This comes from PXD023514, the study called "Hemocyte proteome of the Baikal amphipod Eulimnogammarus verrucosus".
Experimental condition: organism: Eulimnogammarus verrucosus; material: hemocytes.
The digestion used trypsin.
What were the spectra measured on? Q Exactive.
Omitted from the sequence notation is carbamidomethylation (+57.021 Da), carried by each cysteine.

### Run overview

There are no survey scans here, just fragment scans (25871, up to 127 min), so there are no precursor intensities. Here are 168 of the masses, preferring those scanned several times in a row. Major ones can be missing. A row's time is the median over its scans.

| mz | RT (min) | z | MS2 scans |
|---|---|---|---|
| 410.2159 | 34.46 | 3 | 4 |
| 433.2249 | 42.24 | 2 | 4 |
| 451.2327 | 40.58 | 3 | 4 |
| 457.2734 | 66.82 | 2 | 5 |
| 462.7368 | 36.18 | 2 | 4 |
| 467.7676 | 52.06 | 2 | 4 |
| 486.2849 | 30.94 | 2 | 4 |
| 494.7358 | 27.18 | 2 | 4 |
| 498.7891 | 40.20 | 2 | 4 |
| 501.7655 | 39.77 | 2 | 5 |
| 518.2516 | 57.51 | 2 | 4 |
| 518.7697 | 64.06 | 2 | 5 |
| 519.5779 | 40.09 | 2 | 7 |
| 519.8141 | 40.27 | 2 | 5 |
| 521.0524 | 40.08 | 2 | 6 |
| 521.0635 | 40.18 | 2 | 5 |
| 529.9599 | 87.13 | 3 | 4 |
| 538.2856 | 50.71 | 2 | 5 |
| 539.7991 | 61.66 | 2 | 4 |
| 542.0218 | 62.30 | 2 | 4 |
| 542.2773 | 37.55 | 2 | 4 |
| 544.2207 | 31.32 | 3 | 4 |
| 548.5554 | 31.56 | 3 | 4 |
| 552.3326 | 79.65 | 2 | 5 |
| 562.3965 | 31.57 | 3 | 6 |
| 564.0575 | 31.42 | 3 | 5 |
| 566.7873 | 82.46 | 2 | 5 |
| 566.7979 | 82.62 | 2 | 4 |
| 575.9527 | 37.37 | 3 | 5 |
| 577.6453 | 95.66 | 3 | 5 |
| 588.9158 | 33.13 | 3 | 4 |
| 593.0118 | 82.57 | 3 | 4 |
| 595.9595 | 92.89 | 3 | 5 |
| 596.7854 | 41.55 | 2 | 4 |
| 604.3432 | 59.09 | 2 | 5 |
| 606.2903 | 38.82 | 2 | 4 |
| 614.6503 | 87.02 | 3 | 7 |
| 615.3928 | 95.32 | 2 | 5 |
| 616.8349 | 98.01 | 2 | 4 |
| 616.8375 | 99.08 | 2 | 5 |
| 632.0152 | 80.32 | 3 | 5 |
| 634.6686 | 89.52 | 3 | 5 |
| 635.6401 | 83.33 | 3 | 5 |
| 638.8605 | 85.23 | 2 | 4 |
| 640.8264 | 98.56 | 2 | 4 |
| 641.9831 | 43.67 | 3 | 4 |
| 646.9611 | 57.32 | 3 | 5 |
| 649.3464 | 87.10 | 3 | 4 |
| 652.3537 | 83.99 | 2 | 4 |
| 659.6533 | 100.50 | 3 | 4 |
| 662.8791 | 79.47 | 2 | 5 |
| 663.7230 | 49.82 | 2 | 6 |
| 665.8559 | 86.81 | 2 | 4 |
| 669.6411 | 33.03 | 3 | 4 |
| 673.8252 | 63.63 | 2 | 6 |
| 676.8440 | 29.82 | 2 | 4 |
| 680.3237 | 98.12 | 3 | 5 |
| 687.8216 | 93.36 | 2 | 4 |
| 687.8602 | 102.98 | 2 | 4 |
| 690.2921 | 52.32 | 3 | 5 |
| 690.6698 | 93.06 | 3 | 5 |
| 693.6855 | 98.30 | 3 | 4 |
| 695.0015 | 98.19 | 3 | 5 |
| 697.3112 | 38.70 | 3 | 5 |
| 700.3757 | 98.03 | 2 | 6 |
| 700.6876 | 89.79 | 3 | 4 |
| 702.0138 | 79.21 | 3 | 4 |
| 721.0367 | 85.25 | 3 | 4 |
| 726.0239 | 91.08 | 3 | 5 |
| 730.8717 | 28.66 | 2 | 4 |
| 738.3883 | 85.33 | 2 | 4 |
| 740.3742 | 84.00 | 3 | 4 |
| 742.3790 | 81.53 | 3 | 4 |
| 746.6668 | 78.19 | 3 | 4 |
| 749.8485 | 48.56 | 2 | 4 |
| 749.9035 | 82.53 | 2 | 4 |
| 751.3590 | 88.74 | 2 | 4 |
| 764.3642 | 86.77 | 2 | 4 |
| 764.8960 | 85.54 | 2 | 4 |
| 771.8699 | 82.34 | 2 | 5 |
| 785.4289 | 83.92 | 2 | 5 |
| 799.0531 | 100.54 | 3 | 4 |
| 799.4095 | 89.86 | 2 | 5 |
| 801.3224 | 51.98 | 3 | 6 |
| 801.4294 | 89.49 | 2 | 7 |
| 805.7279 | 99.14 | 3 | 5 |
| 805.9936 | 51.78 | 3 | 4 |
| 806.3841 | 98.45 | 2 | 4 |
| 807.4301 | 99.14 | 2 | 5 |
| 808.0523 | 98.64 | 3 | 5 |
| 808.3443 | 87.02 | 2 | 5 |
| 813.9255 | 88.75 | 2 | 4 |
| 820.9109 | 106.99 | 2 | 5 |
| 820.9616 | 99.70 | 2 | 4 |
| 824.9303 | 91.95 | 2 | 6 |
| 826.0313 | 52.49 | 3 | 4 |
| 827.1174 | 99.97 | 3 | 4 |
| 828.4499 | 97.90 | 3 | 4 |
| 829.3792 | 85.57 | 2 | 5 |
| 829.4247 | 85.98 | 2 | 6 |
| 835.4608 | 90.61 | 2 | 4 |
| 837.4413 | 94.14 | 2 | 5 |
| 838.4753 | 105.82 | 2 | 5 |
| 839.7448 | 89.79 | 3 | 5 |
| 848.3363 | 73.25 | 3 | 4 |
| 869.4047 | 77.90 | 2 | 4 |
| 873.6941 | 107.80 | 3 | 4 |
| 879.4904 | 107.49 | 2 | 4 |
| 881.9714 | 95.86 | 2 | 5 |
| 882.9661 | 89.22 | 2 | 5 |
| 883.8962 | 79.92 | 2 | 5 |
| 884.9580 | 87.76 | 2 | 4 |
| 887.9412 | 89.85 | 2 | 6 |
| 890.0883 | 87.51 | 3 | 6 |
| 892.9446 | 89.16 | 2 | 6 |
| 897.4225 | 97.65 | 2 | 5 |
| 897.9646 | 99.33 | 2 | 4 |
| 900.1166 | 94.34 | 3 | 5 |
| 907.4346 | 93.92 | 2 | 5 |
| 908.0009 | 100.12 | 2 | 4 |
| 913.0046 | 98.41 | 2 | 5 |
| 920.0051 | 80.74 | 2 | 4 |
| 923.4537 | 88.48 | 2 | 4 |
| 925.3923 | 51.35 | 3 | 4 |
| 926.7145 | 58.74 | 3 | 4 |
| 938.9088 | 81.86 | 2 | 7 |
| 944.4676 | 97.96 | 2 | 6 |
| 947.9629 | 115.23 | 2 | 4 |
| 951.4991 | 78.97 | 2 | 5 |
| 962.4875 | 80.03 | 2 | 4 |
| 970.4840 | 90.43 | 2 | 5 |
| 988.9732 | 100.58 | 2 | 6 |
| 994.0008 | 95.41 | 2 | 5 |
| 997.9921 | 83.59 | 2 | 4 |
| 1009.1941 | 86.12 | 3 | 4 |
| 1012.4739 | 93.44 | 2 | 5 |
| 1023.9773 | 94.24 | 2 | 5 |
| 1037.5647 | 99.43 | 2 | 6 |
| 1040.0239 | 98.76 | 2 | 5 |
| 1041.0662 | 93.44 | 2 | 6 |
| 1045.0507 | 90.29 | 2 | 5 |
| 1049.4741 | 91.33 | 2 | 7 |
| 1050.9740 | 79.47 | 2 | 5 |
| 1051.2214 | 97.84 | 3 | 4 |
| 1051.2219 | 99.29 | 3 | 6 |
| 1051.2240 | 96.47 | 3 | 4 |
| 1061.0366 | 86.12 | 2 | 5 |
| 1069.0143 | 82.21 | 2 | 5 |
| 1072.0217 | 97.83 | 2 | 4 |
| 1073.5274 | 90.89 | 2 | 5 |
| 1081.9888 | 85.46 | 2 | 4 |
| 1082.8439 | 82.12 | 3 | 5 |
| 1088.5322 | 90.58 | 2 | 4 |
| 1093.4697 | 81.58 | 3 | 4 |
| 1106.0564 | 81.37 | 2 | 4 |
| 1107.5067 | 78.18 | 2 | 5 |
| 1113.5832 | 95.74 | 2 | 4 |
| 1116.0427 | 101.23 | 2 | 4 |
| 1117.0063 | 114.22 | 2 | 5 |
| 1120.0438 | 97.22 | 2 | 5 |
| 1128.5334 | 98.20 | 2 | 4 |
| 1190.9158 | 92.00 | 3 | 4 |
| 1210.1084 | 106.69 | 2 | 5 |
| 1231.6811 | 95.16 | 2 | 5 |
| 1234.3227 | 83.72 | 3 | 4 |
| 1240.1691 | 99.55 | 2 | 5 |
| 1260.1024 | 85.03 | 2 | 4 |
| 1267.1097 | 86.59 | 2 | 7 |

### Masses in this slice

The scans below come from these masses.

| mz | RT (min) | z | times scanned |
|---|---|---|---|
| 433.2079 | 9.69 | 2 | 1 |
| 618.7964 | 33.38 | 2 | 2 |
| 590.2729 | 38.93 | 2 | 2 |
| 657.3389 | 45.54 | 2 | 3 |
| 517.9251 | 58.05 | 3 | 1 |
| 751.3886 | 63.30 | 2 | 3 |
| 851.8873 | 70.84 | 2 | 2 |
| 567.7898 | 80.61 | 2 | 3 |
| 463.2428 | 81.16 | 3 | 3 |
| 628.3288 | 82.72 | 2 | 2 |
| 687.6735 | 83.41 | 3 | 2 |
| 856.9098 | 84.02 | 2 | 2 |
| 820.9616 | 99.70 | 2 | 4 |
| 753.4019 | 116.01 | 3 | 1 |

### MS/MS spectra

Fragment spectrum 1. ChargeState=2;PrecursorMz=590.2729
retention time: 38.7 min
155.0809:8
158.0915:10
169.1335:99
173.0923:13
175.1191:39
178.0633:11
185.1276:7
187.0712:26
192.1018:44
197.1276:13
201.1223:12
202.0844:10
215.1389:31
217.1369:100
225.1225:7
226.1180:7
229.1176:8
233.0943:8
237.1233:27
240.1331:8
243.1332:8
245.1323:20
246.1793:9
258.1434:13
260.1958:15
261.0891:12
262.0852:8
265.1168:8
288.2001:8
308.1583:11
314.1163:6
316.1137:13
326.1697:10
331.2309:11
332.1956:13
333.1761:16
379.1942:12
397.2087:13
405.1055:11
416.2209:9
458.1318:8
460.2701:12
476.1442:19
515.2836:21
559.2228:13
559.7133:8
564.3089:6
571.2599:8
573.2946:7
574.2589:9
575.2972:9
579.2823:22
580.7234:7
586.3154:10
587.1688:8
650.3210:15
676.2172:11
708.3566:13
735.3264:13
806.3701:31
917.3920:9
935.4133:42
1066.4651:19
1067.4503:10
Leading candidate: IMEACDEAIK, firm, 99%
Annotation:
a2 217.1369
y8 935.4133
y7 806.3701
b2 245.1323
int EACD 476.1442
y9 1066.4651
y2 260.1958
int DEA 316.1137
y6 735.3264
y4 460.2701
y3 331.2309
int CDE 405.1055
y8-H2O 917.3920
y5 575.2972

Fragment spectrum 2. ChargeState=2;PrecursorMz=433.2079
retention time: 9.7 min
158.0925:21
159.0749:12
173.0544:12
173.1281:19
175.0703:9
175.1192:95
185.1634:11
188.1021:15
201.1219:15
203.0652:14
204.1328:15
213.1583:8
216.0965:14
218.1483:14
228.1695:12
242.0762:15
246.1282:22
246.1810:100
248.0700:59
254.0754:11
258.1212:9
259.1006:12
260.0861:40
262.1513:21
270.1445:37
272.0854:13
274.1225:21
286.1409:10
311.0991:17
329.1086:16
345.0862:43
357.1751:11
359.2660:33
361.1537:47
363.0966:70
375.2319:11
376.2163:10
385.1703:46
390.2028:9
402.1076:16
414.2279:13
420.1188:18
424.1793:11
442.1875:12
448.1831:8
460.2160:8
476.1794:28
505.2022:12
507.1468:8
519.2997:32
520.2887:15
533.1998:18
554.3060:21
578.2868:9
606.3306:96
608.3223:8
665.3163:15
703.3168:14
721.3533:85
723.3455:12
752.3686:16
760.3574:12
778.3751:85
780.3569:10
Leading candidate: SGDSCIVK, firm, 99%
Annotation:
y2 246.1810
y5 606.3306
y7 778.3751
y6 721.3533
int DSC 363.0966
int SCI 361.1537
int DSC-H2O 345.0862
b3 260.0861
y3 359.2660
y4 519.2997
int DSCI 476.1794
int GDSC 420.1188
b4-H2O 329.1086
b3-H2O 242.0762
y7-H2O 760.3574
y2-H2O 228.1695
b5 507.1468

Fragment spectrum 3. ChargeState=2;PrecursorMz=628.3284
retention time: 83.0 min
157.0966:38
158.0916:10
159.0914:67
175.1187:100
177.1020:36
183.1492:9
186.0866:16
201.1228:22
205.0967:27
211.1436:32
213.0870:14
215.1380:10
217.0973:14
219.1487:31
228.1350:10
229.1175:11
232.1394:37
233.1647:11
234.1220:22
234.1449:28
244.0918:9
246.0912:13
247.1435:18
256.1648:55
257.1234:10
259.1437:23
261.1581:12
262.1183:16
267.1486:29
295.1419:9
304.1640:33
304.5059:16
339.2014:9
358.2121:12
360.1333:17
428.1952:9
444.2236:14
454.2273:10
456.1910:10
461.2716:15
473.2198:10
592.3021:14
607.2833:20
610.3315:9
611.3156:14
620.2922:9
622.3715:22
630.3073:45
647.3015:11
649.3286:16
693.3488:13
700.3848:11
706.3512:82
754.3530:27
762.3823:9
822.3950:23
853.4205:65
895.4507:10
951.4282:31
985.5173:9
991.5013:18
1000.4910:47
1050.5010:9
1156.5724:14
Leading candidate: VGVFFGGMNISK, firm, 99%
Annotation:
y7 706.3512
y8 853.4205
b3 256.1648
y9 1000.4910
b2 157.0966
int GVF 304.1640
y2 234.1449
int GGMN 360.1333
y6 649.3286
int FGG 262.1183
y4 461.2716
y11 1156.5724
y5 592.3021
int GGM 246.0912

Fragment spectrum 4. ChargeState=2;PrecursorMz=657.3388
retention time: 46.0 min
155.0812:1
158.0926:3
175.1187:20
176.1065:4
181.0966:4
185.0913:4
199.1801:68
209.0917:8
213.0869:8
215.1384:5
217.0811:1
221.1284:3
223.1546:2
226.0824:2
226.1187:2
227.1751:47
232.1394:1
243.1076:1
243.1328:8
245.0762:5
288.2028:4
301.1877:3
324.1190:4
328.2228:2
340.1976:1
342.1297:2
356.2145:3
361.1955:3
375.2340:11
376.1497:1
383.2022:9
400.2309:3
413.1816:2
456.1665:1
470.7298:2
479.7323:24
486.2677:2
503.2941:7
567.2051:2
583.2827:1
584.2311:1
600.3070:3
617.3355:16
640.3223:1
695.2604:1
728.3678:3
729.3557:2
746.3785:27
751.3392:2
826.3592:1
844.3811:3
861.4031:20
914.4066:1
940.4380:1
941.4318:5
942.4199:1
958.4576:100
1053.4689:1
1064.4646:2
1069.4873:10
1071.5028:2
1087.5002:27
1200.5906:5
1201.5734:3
Leading candidate: ILEPDENQSLR, firm, 99%
Annotation:
y8 958.4576
a2 199.1801
b2 227.1751
y9 1087.5002
y6 746.3785
y8++ 479.7323
y1 175.1187
y7 861.4031
y5 617.3355
y3 375.2340
y9-H2O 1069.4873
int LE 243.1328
int PD 213.0869
y4 503.2941
int DE 245.0762
int LE-CO 215.1384
y8-NH3 941.4318
y10 1200.5906
y2 288.2028
int PD-CO 185.0913
int EPD-H2O 324.1190
b3 356.2145
y5-NH3 600.3070
y1-NH3 158.0926
y6-H2O 728.3678
y7-NH3 844.3811
y6-NH3 729.3557
y4-NH3 486.2677
y8-H2O++ 470.7298
int EPD 342.1297
a3 328.2228
int PDENQ 584.2311
int DE-CO 217.0811
int NQ 243.1076

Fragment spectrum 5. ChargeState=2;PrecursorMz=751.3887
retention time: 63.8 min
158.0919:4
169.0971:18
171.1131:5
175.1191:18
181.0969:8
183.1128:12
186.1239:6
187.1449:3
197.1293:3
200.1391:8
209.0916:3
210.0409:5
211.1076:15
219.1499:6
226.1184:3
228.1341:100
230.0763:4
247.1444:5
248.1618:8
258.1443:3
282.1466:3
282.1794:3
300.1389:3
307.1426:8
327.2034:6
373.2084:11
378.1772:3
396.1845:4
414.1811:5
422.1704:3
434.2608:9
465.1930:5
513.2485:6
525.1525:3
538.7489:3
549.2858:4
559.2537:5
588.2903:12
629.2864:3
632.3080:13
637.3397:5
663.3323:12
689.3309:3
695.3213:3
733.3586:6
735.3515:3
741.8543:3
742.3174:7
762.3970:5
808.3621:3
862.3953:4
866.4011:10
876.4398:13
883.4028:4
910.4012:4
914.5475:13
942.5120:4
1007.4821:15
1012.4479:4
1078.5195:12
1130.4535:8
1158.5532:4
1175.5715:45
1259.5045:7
Leading candidate: LNVPAMNVNDSVTK, firm, 99%
Annotation:
b2 228.1341
y11 1175.5715
int PA 169.0971
y9 1007.4821
b2-NH3 211.1076
y8 876.4398
y11++ 588.2903
y6 663.3323
y10 1078.5195
y4 434.2608
y2 248.1618
a2 200.1391
b3 327.2034
int PAMNV 513.2485
int PAMN 414.1811
y7 762.3970
y5 549.2858
y11-NH3 1158.5532
int ND 230.0763
int PAM 300.1389
int VP 197.1293

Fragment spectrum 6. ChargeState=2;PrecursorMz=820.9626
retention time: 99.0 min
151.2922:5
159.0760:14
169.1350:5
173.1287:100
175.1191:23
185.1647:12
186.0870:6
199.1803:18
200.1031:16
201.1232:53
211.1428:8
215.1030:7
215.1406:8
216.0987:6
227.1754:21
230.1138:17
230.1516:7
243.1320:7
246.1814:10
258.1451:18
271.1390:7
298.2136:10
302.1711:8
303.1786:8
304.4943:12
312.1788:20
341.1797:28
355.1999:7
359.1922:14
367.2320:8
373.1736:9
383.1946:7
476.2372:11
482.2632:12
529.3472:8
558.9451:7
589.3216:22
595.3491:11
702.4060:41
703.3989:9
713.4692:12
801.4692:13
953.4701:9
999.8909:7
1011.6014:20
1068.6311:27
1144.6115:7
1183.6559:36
Leading candidate: TVTGVN(deam)GPLVILDDVK, good, 90%
Annotation:
a2 173.1287
b2 201.1232
y6 702.4060
y11 1183.6559
b4-H2O 341.1797
y10 1068.6311
y5 589.3216
int IL 227.1754
y9 1011.6014
int IL-CO 199.1803
int VTG 258.1451
int TG 159.0760
b4 359.1922
y7 801.4692
y4 476.2372
y2 246.1814
int TGVN(deam) 373.1736
b3 302.1711
int PL 211.1428
int GPLV 367.2320
int N(deam)GPL 383.1946
int VN(deam) 215.1030

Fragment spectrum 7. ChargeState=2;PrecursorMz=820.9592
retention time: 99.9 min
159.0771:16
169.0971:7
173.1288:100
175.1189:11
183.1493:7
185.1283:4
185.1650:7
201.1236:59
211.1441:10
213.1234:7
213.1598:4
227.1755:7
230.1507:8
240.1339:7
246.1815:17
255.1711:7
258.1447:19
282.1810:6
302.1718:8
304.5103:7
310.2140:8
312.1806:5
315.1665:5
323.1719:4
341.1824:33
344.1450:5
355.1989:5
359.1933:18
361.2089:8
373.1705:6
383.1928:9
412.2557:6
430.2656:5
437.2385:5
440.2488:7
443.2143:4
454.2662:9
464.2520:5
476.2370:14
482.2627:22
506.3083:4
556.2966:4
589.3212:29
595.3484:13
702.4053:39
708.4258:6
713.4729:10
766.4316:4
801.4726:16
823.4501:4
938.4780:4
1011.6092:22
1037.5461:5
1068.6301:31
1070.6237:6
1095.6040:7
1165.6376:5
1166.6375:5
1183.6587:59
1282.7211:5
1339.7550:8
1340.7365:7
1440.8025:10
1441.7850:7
The same precursor as scan 6. Shared peaks include scan 6's y2, y4, y5, y6, y7, y9, y10 and y11.
Leading candidate: TVTGVN(deam)GPLVILDDVK, firm, 99%
Annotation:
a2 173.1288
b2 201.1236
y11 1183.6587
y6 702.4053
b4-H2O 341.1824
y10 1068.6301
y5 589.3212
y9 1011.6092
int VTG 258.1447
b4 359.1933
y2 246.1815
int TG 159.0771
y7 801.4726
y4 476.2370
y14 1440.8025
int PL 211.1441
int N(deam)GPL 383.1928
y3 361.2089
y13 1339.7550
b3 302.1718
int PLV 310.2140
int VTG-H2O 240.1339
int IL 227.1755
int PL-CO 183.1493
int LV-CO 185.1650
b5-H2O 440.2488
int TGVN(deam) 373.1705
y12 1282.7211
y11-NH3 1166.6375
y11-H2O 1165.6376
int LDD 344.1450
int LDDV 443.2143
y9++ 506.3083
int LV 213.1598

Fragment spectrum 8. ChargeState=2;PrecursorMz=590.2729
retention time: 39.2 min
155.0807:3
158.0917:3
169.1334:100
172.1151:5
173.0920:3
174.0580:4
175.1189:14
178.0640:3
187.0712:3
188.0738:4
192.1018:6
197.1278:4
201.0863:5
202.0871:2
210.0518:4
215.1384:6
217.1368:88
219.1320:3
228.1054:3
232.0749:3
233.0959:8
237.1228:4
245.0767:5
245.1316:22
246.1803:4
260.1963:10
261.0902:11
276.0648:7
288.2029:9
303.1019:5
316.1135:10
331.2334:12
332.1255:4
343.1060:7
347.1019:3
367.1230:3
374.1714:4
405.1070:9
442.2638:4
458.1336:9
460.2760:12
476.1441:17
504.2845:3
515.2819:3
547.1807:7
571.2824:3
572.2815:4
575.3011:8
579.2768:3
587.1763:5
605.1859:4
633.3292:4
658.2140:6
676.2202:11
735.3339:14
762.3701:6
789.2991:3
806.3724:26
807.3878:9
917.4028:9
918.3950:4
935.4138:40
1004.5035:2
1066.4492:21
The same precursor as scan 1. Shared peaks include scan 1's y2, y3, y4, y5, y6, y7, y8 and y9.
Leading candidate: IMEACDEAIK, firm, 99%
Annotation:
a2 217.1368
y8 935.4138
y7 806.3724
b2 245.1316
y9 1066.4492
int EACD 476.1441
y6 735.3339
y3 331.2334
y4 460.2760
int ME 261.0902
int DEA 316.1135
y2 260.1963
int CDE 405.1070
y8-H2O 917.4028
int ME-CO 233.0959
y5 575.3011
int CD 276.0648
int DE 245.0767
int EA 201.0863
y4-H2O 442.2638
b3 374.1714
int MEA 332.1255
int ACD 347.1019
int AC 232.0749
int EA-CO 173.0920

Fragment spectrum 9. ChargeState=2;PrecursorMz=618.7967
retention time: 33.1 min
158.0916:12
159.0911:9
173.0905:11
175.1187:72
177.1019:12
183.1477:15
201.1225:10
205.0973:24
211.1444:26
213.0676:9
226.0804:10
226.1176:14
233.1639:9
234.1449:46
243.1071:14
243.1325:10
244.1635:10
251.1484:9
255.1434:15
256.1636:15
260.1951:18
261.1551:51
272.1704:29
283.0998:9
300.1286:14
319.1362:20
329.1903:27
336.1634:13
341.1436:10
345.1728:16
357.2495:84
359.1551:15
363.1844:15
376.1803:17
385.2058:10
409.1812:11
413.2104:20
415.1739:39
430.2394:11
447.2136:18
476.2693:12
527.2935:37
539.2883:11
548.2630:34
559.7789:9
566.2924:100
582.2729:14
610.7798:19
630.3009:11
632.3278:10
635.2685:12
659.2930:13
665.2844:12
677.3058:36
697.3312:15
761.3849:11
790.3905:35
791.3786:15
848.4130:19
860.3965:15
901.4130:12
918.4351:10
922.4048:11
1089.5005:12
Leading candidate: FGNQLESAENK, firm, 99%
Annotation:
y2 261.1551
y6 677.3058
y7 790.3905
y5 548.2630
b2 205.0973
b3 319.1362
int GNQL 413.2104
int GNQ 300.1286
y6-H2O 659.2930
y10 1089.5005
y8-NH3 901.4130
a2 177.1019
y8 918.4351

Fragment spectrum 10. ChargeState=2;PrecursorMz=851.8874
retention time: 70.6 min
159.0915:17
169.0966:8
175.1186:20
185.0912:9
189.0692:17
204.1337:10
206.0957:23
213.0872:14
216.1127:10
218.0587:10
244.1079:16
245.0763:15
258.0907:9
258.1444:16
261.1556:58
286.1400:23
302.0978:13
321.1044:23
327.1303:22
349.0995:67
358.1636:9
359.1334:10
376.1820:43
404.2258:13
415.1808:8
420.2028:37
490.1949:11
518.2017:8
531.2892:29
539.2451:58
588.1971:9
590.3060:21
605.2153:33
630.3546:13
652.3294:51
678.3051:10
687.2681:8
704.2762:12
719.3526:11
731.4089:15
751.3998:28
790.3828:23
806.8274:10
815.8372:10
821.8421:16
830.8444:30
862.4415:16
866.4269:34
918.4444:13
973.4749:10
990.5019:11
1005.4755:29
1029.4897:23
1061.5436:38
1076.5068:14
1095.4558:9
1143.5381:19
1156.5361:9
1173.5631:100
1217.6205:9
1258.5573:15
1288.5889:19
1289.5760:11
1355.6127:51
Leading candidate: DGLEDPASQAEWTQR, firm, 99%
Annotation:
y10 1173.5631
y8 1005.4755
b3 286.1400
y6 790.3828
y4 590.3060
y1 175.1186
y11 1288.5889
imm W 159.0915
a3 258.1444
y9 1076.5068
y7 918.4444
y3 404.2258
y5 719.3526
int LED 358.1636
y10-NH3 1156.5361
b11-H2O 1095.4558
b4 415.1808

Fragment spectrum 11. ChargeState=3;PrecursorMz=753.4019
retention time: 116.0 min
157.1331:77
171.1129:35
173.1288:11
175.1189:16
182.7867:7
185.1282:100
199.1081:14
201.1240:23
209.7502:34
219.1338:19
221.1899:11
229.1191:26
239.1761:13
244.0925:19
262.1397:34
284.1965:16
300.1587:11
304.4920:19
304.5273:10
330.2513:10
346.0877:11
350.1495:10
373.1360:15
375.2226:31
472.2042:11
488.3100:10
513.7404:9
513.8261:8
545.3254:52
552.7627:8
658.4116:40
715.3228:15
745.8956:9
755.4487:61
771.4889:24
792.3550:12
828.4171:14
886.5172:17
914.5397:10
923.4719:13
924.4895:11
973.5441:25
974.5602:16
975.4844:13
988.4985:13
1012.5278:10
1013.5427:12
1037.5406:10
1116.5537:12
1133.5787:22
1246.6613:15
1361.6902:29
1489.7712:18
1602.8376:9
Leading candidate: IAVENELKDICSDILGLLDK, firm, 99%
Annotation:
b2 185.1282
a2 157.1331
y5 545.3254
y6 658.4116
int AV 171.1129
y2 262.1397
y3 375.2226
y12 1361.6902
int VE 229.1191
y9 973.5441
y7 771.4889
int VE-CO 201.1240
y10 1133.5787
int EN 244.0925
y13 1489.7712
y8 886.5172
b3 284.1965
int ENE 373.1360
y11 1246.6613
y16++ 923.4719
y10-NH3 1116.5537
int VENE 472.2042
y18++ 1037.5406
y4 488.3100
b9 1012.5278
y14 1602.8376

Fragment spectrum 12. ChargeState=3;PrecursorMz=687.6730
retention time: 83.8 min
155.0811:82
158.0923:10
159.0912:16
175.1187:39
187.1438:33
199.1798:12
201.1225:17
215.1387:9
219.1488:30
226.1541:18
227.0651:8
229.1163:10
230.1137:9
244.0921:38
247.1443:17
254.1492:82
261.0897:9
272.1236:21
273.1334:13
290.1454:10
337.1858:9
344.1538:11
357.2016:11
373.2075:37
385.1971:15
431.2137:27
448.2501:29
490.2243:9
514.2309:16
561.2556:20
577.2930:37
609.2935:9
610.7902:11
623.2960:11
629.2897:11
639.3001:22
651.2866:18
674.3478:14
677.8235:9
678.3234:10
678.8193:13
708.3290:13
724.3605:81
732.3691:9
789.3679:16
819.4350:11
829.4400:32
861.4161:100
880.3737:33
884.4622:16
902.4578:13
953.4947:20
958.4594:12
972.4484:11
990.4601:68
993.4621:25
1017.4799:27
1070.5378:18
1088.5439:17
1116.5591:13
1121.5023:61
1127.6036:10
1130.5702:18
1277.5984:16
Leading candidate: GKFNLPPSVMEHFETATR, good, 90%
Annotation:
y7 861.4161
y6 724.3605
y8 990.4601
y9 1121.5023
y1 175.1187
y5 577.2930
y4 448.2501
y7++ 431.2137
y9++ 561.2556
y10++ 610.7902
y8-H2O 972.4484
y1-NH3 158.0923

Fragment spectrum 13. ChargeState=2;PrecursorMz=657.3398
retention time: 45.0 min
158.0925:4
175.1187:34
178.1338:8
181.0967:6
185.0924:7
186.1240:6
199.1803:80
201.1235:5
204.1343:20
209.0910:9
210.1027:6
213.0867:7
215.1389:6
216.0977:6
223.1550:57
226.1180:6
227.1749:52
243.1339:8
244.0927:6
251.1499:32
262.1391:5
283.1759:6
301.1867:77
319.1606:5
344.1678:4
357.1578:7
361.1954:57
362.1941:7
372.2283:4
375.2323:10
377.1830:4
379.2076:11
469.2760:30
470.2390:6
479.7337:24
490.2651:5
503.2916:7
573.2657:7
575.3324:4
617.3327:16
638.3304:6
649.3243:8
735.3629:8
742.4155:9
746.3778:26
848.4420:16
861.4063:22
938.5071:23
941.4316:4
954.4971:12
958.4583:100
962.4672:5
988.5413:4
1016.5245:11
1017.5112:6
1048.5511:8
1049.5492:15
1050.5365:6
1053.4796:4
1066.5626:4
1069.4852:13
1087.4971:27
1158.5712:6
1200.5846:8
Same precursor as scan 4. The peaks in common include that scan's y4, y5, y6, y7, y8, y8++, y9 and y10.
Leading candidate: ILEPDENQSLR, firm, 99%
Annotation:
y8 958.4583
a2 199.1803
b2 227.1749
y1 175.1187
y9 1087.4971
y6 746.3778
y8++ 479.7337
y7 861.4063
y5 617.3327
y9-H2O 1069.4852
y3 375.2323
y10 1200.5846
int LE 243.1339
int PD 213.0867
int PD-CO 185.0924
y4 503.2916
int LE-CO 215.1389
int EN 244.0927
int QS 216.0977
int SL 201.1235
y8-NH3 941.4316
y1-NH3 158.0925

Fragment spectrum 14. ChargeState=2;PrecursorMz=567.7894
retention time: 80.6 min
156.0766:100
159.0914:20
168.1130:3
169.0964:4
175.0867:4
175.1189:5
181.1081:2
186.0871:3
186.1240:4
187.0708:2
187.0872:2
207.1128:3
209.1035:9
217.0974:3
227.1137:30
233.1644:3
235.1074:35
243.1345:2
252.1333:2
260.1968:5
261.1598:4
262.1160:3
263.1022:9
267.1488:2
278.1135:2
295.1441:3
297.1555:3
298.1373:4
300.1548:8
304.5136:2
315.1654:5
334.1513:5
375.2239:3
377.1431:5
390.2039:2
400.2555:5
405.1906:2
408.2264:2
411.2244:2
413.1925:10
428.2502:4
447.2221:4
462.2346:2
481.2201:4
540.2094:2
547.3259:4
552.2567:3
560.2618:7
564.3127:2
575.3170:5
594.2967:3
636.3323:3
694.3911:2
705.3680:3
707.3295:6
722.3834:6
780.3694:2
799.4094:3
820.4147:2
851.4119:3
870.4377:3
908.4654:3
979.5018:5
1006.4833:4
Leading candidate: KGELFFWAH, firm, 99%
Annotation:
y1 156.0766
y2 227.1137
imm W 159.0914
y3 413.1925
y2-H2O 209.1035
int GEL 300.1548
y4 560.2618
b6 722.3834
y5 707.3295
a4 400.2555
b3 315.1654
b5 575.3170
b8 979.5018
b3-NH3 298.1373
int FFW 481.2201
int LF 261.1598
y8 1006.4833
a5 547.3259
b2 186.1240
b4 428.2502
int GELF 447.2221
b2-NH3 169.0964
b3-H2O 297.1555
int FF 295.1441
b7 908.4654
int FFWA 552.2567
b2-H2O 168.1130
int LF-CO 233.1644
int LFF 408.2264
int FWA 405.1906
int GE 187.0708
int EL 243.1345
int ELF 390.2039
a6 694.3911
y6 820.4147
int FF-CO 267.1488
b4-NH3 411.2244

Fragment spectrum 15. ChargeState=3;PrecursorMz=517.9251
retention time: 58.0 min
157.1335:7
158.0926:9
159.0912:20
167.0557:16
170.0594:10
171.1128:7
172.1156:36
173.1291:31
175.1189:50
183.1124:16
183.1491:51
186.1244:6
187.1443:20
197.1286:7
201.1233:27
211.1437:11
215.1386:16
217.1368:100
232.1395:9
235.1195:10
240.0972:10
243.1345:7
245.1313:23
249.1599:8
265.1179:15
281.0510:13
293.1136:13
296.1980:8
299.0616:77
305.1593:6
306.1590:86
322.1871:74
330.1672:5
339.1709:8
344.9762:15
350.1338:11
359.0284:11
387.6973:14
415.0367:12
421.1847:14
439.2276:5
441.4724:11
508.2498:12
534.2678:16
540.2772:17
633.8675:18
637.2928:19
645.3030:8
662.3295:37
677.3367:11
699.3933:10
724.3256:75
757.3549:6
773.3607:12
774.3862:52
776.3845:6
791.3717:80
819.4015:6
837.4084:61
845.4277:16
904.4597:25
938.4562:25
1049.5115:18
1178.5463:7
Leading candidate: PIYEGFAPHTTYR, firm, 99%
Annotation:
y6 774.3862
a2 183.1491
y1 175.1189
y9 1049.5115
y4 540.2772
y7 845.4277
y6++ 387.6973
b2 211.1437
y5 677.3367
y1-NH3 158.0926
y5++ 339.1709
y10 1178.5463
precursor++ 776.3845
y6-NH3 757.3549
y5-H2O++ 330.1672
y3 439.2276

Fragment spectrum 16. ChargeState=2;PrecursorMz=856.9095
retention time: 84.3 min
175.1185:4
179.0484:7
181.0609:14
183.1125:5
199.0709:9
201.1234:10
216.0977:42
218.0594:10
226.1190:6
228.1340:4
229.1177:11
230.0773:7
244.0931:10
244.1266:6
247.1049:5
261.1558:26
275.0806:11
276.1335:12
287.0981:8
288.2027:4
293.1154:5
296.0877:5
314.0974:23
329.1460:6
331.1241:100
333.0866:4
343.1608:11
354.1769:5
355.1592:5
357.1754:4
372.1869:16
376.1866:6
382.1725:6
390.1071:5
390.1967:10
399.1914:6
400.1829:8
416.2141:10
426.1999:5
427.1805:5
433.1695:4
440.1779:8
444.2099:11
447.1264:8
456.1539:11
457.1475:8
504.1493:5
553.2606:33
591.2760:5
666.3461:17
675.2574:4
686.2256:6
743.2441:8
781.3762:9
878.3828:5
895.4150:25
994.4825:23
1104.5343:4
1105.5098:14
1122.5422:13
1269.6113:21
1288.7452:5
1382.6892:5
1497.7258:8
Leading candidate: SQDLFQVNDLYENK, firm, 99%
Annotation:
b3 331.1241
b2 216.0977
y4 553.2606
y2 261.1558
y7 895.4150
b3-NH3 314.0974
y8 994.4825
y10 1269.6113
y5 666.3461
y3-H2O 372.1869
y9-NH3 1105.5098
y9 1122.5422
int FQ 276.1335
b4 444.2099
int NDL 343.1608
int DL 229.1177
y3 390.1967
int DL-CO 201.1234
a4 416.2141
int QD 244.0931
b2-NH3 199.0709
y6 781.3762
y12 1497.7258
int ND 230.0773
int DLF 376.1866
y2-NH3 244.1266
int VND 329.1460
y11 1382.6892
b4-H2O 426.1999
b5 591.2760
y7-NH3 878.3828
b4-NH3 427.1805
int YE 293.1154
int QDL 357.1754
int QV 228.1340
y9-H2O 1104.5343

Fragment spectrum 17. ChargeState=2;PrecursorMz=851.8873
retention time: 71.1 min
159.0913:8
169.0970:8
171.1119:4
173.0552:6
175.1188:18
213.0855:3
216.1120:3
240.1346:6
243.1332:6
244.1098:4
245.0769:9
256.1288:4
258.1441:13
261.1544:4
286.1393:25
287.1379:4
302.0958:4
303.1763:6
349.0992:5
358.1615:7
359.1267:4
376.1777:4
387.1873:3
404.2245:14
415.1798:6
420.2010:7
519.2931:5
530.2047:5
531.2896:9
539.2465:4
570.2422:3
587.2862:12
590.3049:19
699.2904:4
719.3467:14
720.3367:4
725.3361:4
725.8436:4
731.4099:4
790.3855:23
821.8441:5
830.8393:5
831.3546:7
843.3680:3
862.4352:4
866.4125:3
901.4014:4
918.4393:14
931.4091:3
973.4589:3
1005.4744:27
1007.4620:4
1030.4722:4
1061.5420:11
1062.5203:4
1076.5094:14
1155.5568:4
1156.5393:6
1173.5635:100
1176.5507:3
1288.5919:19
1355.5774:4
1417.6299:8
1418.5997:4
Same precursor as scan 10. The peaks in common include scan 10's y4, y5, y6, y7, y8, y9, y10 and y11.
Leading candidate: DGLEDPASQAEWTQR, firm, 99%
Annotation:
y10 1173.5635
y8 1005.4744
b3 286.1393
y6 790.3855
y11 1288.5919
y4 590.3049
y1 175.1188
y3 404.2245
y5 719.3467
y9 1076.5094
y7 918.4393
a3 258.1441
y10++ 587.2862
int ED 245.0769
y12 1417.6299
imm W 159.0913
int PA 169.0970
int LED 358.1615
int LE 243.1332
y10-NH3 1156.5393
b4 415.1798
b2 173.0552
y2 303.1763
b5 530.2047
int PAS 256.1288
y10-H2O 1155.5568
int GL 171.1119
a4 387.1873
precursor-NH3++ 843.3680
int DP 213.0855

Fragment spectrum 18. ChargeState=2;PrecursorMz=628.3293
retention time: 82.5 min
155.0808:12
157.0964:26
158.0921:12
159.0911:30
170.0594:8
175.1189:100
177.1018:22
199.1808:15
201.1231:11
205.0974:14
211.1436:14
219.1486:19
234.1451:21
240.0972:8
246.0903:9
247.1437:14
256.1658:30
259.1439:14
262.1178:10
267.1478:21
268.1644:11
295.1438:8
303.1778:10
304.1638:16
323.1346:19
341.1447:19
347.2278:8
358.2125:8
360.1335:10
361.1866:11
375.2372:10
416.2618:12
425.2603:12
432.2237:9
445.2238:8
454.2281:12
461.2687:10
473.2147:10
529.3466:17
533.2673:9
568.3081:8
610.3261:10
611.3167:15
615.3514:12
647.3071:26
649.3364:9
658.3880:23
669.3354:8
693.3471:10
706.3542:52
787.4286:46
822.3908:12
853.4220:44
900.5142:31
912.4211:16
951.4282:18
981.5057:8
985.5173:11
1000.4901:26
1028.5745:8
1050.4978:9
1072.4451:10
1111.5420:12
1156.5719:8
Same precursor as scan 3. Shared peaks include scan 3's b3, y2, y4, y6, y7, y8, y9 and y11.
Leading candidate: VGVFFGGMNISK, firm, 99%
Annotation:
y7 706.3542
y8 853.4220
b3 256.1658
y9 1000.4901
b2 157.0964
y2 234.1451
int GVF 304.1638
int GGMN 360.1335
y4 461.2687
int FGG 262.1178
y6 649.3364
int GGM 246.0903
y3 347.2278
y11 1156.5719

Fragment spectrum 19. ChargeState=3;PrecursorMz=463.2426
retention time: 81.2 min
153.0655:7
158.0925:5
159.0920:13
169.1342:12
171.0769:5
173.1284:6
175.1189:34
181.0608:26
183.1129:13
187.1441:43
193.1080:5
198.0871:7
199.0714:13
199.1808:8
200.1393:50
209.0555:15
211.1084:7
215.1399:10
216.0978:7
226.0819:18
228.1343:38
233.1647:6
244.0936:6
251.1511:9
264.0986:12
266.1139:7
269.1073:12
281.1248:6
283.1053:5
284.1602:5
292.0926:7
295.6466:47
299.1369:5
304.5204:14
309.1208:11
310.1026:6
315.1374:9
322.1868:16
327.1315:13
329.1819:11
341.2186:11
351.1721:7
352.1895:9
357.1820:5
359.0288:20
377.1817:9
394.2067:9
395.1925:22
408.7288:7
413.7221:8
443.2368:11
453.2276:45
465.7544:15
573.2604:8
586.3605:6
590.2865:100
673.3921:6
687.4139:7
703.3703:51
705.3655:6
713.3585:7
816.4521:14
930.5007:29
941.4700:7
Leading candidate: ENTINLIHMFR, firm, 99%
Annotation:
y4 590.2865
y5 703.3703
int IN-CO 200.1393
y4++ 295.6466
y3 453.2276
int TI-CO 187.1441
int IN 228.1343
y1 175.1189
y7 930.5007
b2-H2O 226.0819
y2 322.1868
y7++ 465.7544
y6 816.4521
b3-H2O 327.1315
int HM 269.1073
int NTI 329.1819
int INL 341.2186
int TI 215.1399
y5++ 352.1895
int IH 251.1511
y4-NH3 573.2604
a2 216.0978
y6++ 408.7288
b2 244.0936
y1-NH3 158.0925

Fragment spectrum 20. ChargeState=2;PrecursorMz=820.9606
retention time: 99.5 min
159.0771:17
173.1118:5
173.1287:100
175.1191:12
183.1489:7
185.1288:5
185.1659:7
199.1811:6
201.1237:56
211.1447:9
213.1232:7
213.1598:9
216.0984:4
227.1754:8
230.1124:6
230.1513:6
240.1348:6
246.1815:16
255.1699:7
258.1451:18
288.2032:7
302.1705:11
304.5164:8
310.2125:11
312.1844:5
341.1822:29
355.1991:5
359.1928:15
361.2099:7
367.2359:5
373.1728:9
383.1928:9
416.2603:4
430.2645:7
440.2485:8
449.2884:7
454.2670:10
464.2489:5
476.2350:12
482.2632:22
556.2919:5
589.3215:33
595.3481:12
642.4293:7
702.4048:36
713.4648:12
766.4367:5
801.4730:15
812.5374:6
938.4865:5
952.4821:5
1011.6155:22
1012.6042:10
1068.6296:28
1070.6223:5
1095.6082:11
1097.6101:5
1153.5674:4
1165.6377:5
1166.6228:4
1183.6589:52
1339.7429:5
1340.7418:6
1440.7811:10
Same precursor as scan 7 and at about the same time. Shared peaks include scan 7's y5, y6, y7, y9, y10, y11, y13 and y14.
Leading candidate: TVTGVN(deam)GPLVILDDVK, firm, 99%
Annotation:
a2 173.1287
b2 201.1237
y11 1183.6589
y6 702.4048
y5 589.3215
b4-H2O 341.1822
y10 1068.6296
y9 1011.6155
int VTG 258.1451
int TG 159.0771
y2 246.1815
b4 359.1928
y7 801.4730
y4 476.2350
b3 302.1705
int PLV 310.2125
y14 1440.7811
int PL 211.1447
int LV 213.1598
int N(deam)GPL 383.1928
int TGVN(deam) 373.1728
int IL 227.1754
b5-H2O 440.2485
int LV-CO 185.1659
int PL-CO 183.1489
y3 361.2099
int VTG-H2O 240.1348
int IL-CO 199.1811
y13 iso1 1340.7418
y13 1339.7429
y11-H2O 1165.6377
int GPLV 367.2359
y11-NH3 1166.6228

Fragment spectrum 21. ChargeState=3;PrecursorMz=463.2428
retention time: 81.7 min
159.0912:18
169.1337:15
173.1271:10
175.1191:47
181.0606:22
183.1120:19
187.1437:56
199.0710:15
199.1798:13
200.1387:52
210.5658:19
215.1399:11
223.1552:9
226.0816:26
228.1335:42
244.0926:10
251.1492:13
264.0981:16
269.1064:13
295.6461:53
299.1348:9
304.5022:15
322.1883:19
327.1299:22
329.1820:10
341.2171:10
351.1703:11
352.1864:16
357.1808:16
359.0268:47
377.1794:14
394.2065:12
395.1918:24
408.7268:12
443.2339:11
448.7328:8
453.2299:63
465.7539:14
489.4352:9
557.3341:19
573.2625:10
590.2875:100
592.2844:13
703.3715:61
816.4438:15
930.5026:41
Same precursor as scan 19. Shared peaks include that scan's y4, y4++, y5, y5++, y6, y6++, y7 and y7++.
Leading candidate: ENTINLIHMFR, firm, 99%
Annotation:
y4 590.2875
y3 453.2299
y5 703.3715
int TI-CO 187.1437
y4++ 295.6461
int IN-CO 200.1387
y1 175.1191
int IN 228.1335
y7 930.5026
b2-H2O 226.0816
b3-H2O 327.1299
y2 322.1883
y5++ 352.1864
y6 816.4438
y7++ 465.7539
int IH 251.1492
int HM 269.1064
y6++ 408.7268
int TI 215.1399
b2 244.0926
int INL 341.2171
int NTI 329.1820
y4-NH3 573.2625
int IH-CO 223.1552

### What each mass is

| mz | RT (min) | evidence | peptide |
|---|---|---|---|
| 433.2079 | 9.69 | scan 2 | SGDSCIVK |
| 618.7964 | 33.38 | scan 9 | FGNQLESAENK |
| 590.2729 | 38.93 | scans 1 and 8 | IMEACDEAIK |
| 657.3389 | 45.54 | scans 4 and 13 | ILEPDENQSLR |
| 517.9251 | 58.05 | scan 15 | PIYEGFAPHTTYR |
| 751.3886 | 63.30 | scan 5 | LNVPAMNVNDSVTK |
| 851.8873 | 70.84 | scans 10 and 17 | DGLEDPASQAEWTQR |
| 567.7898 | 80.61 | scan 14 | KGELFFWAH |
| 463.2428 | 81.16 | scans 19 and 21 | ENTINLIHMFR |
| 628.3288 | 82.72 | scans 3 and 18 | VGVFFGGMNISK |
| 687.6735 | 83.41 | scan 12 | GKFNLPPSVMEHFETATR |
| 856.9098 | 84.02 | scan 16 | SQDLFQVNDLYENK |
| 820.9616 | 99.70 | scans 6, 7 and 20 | TVTGVN(deam)GPLVILDDVK |
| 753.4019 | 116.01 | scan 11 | IAVENELKDICSDILGLLDK |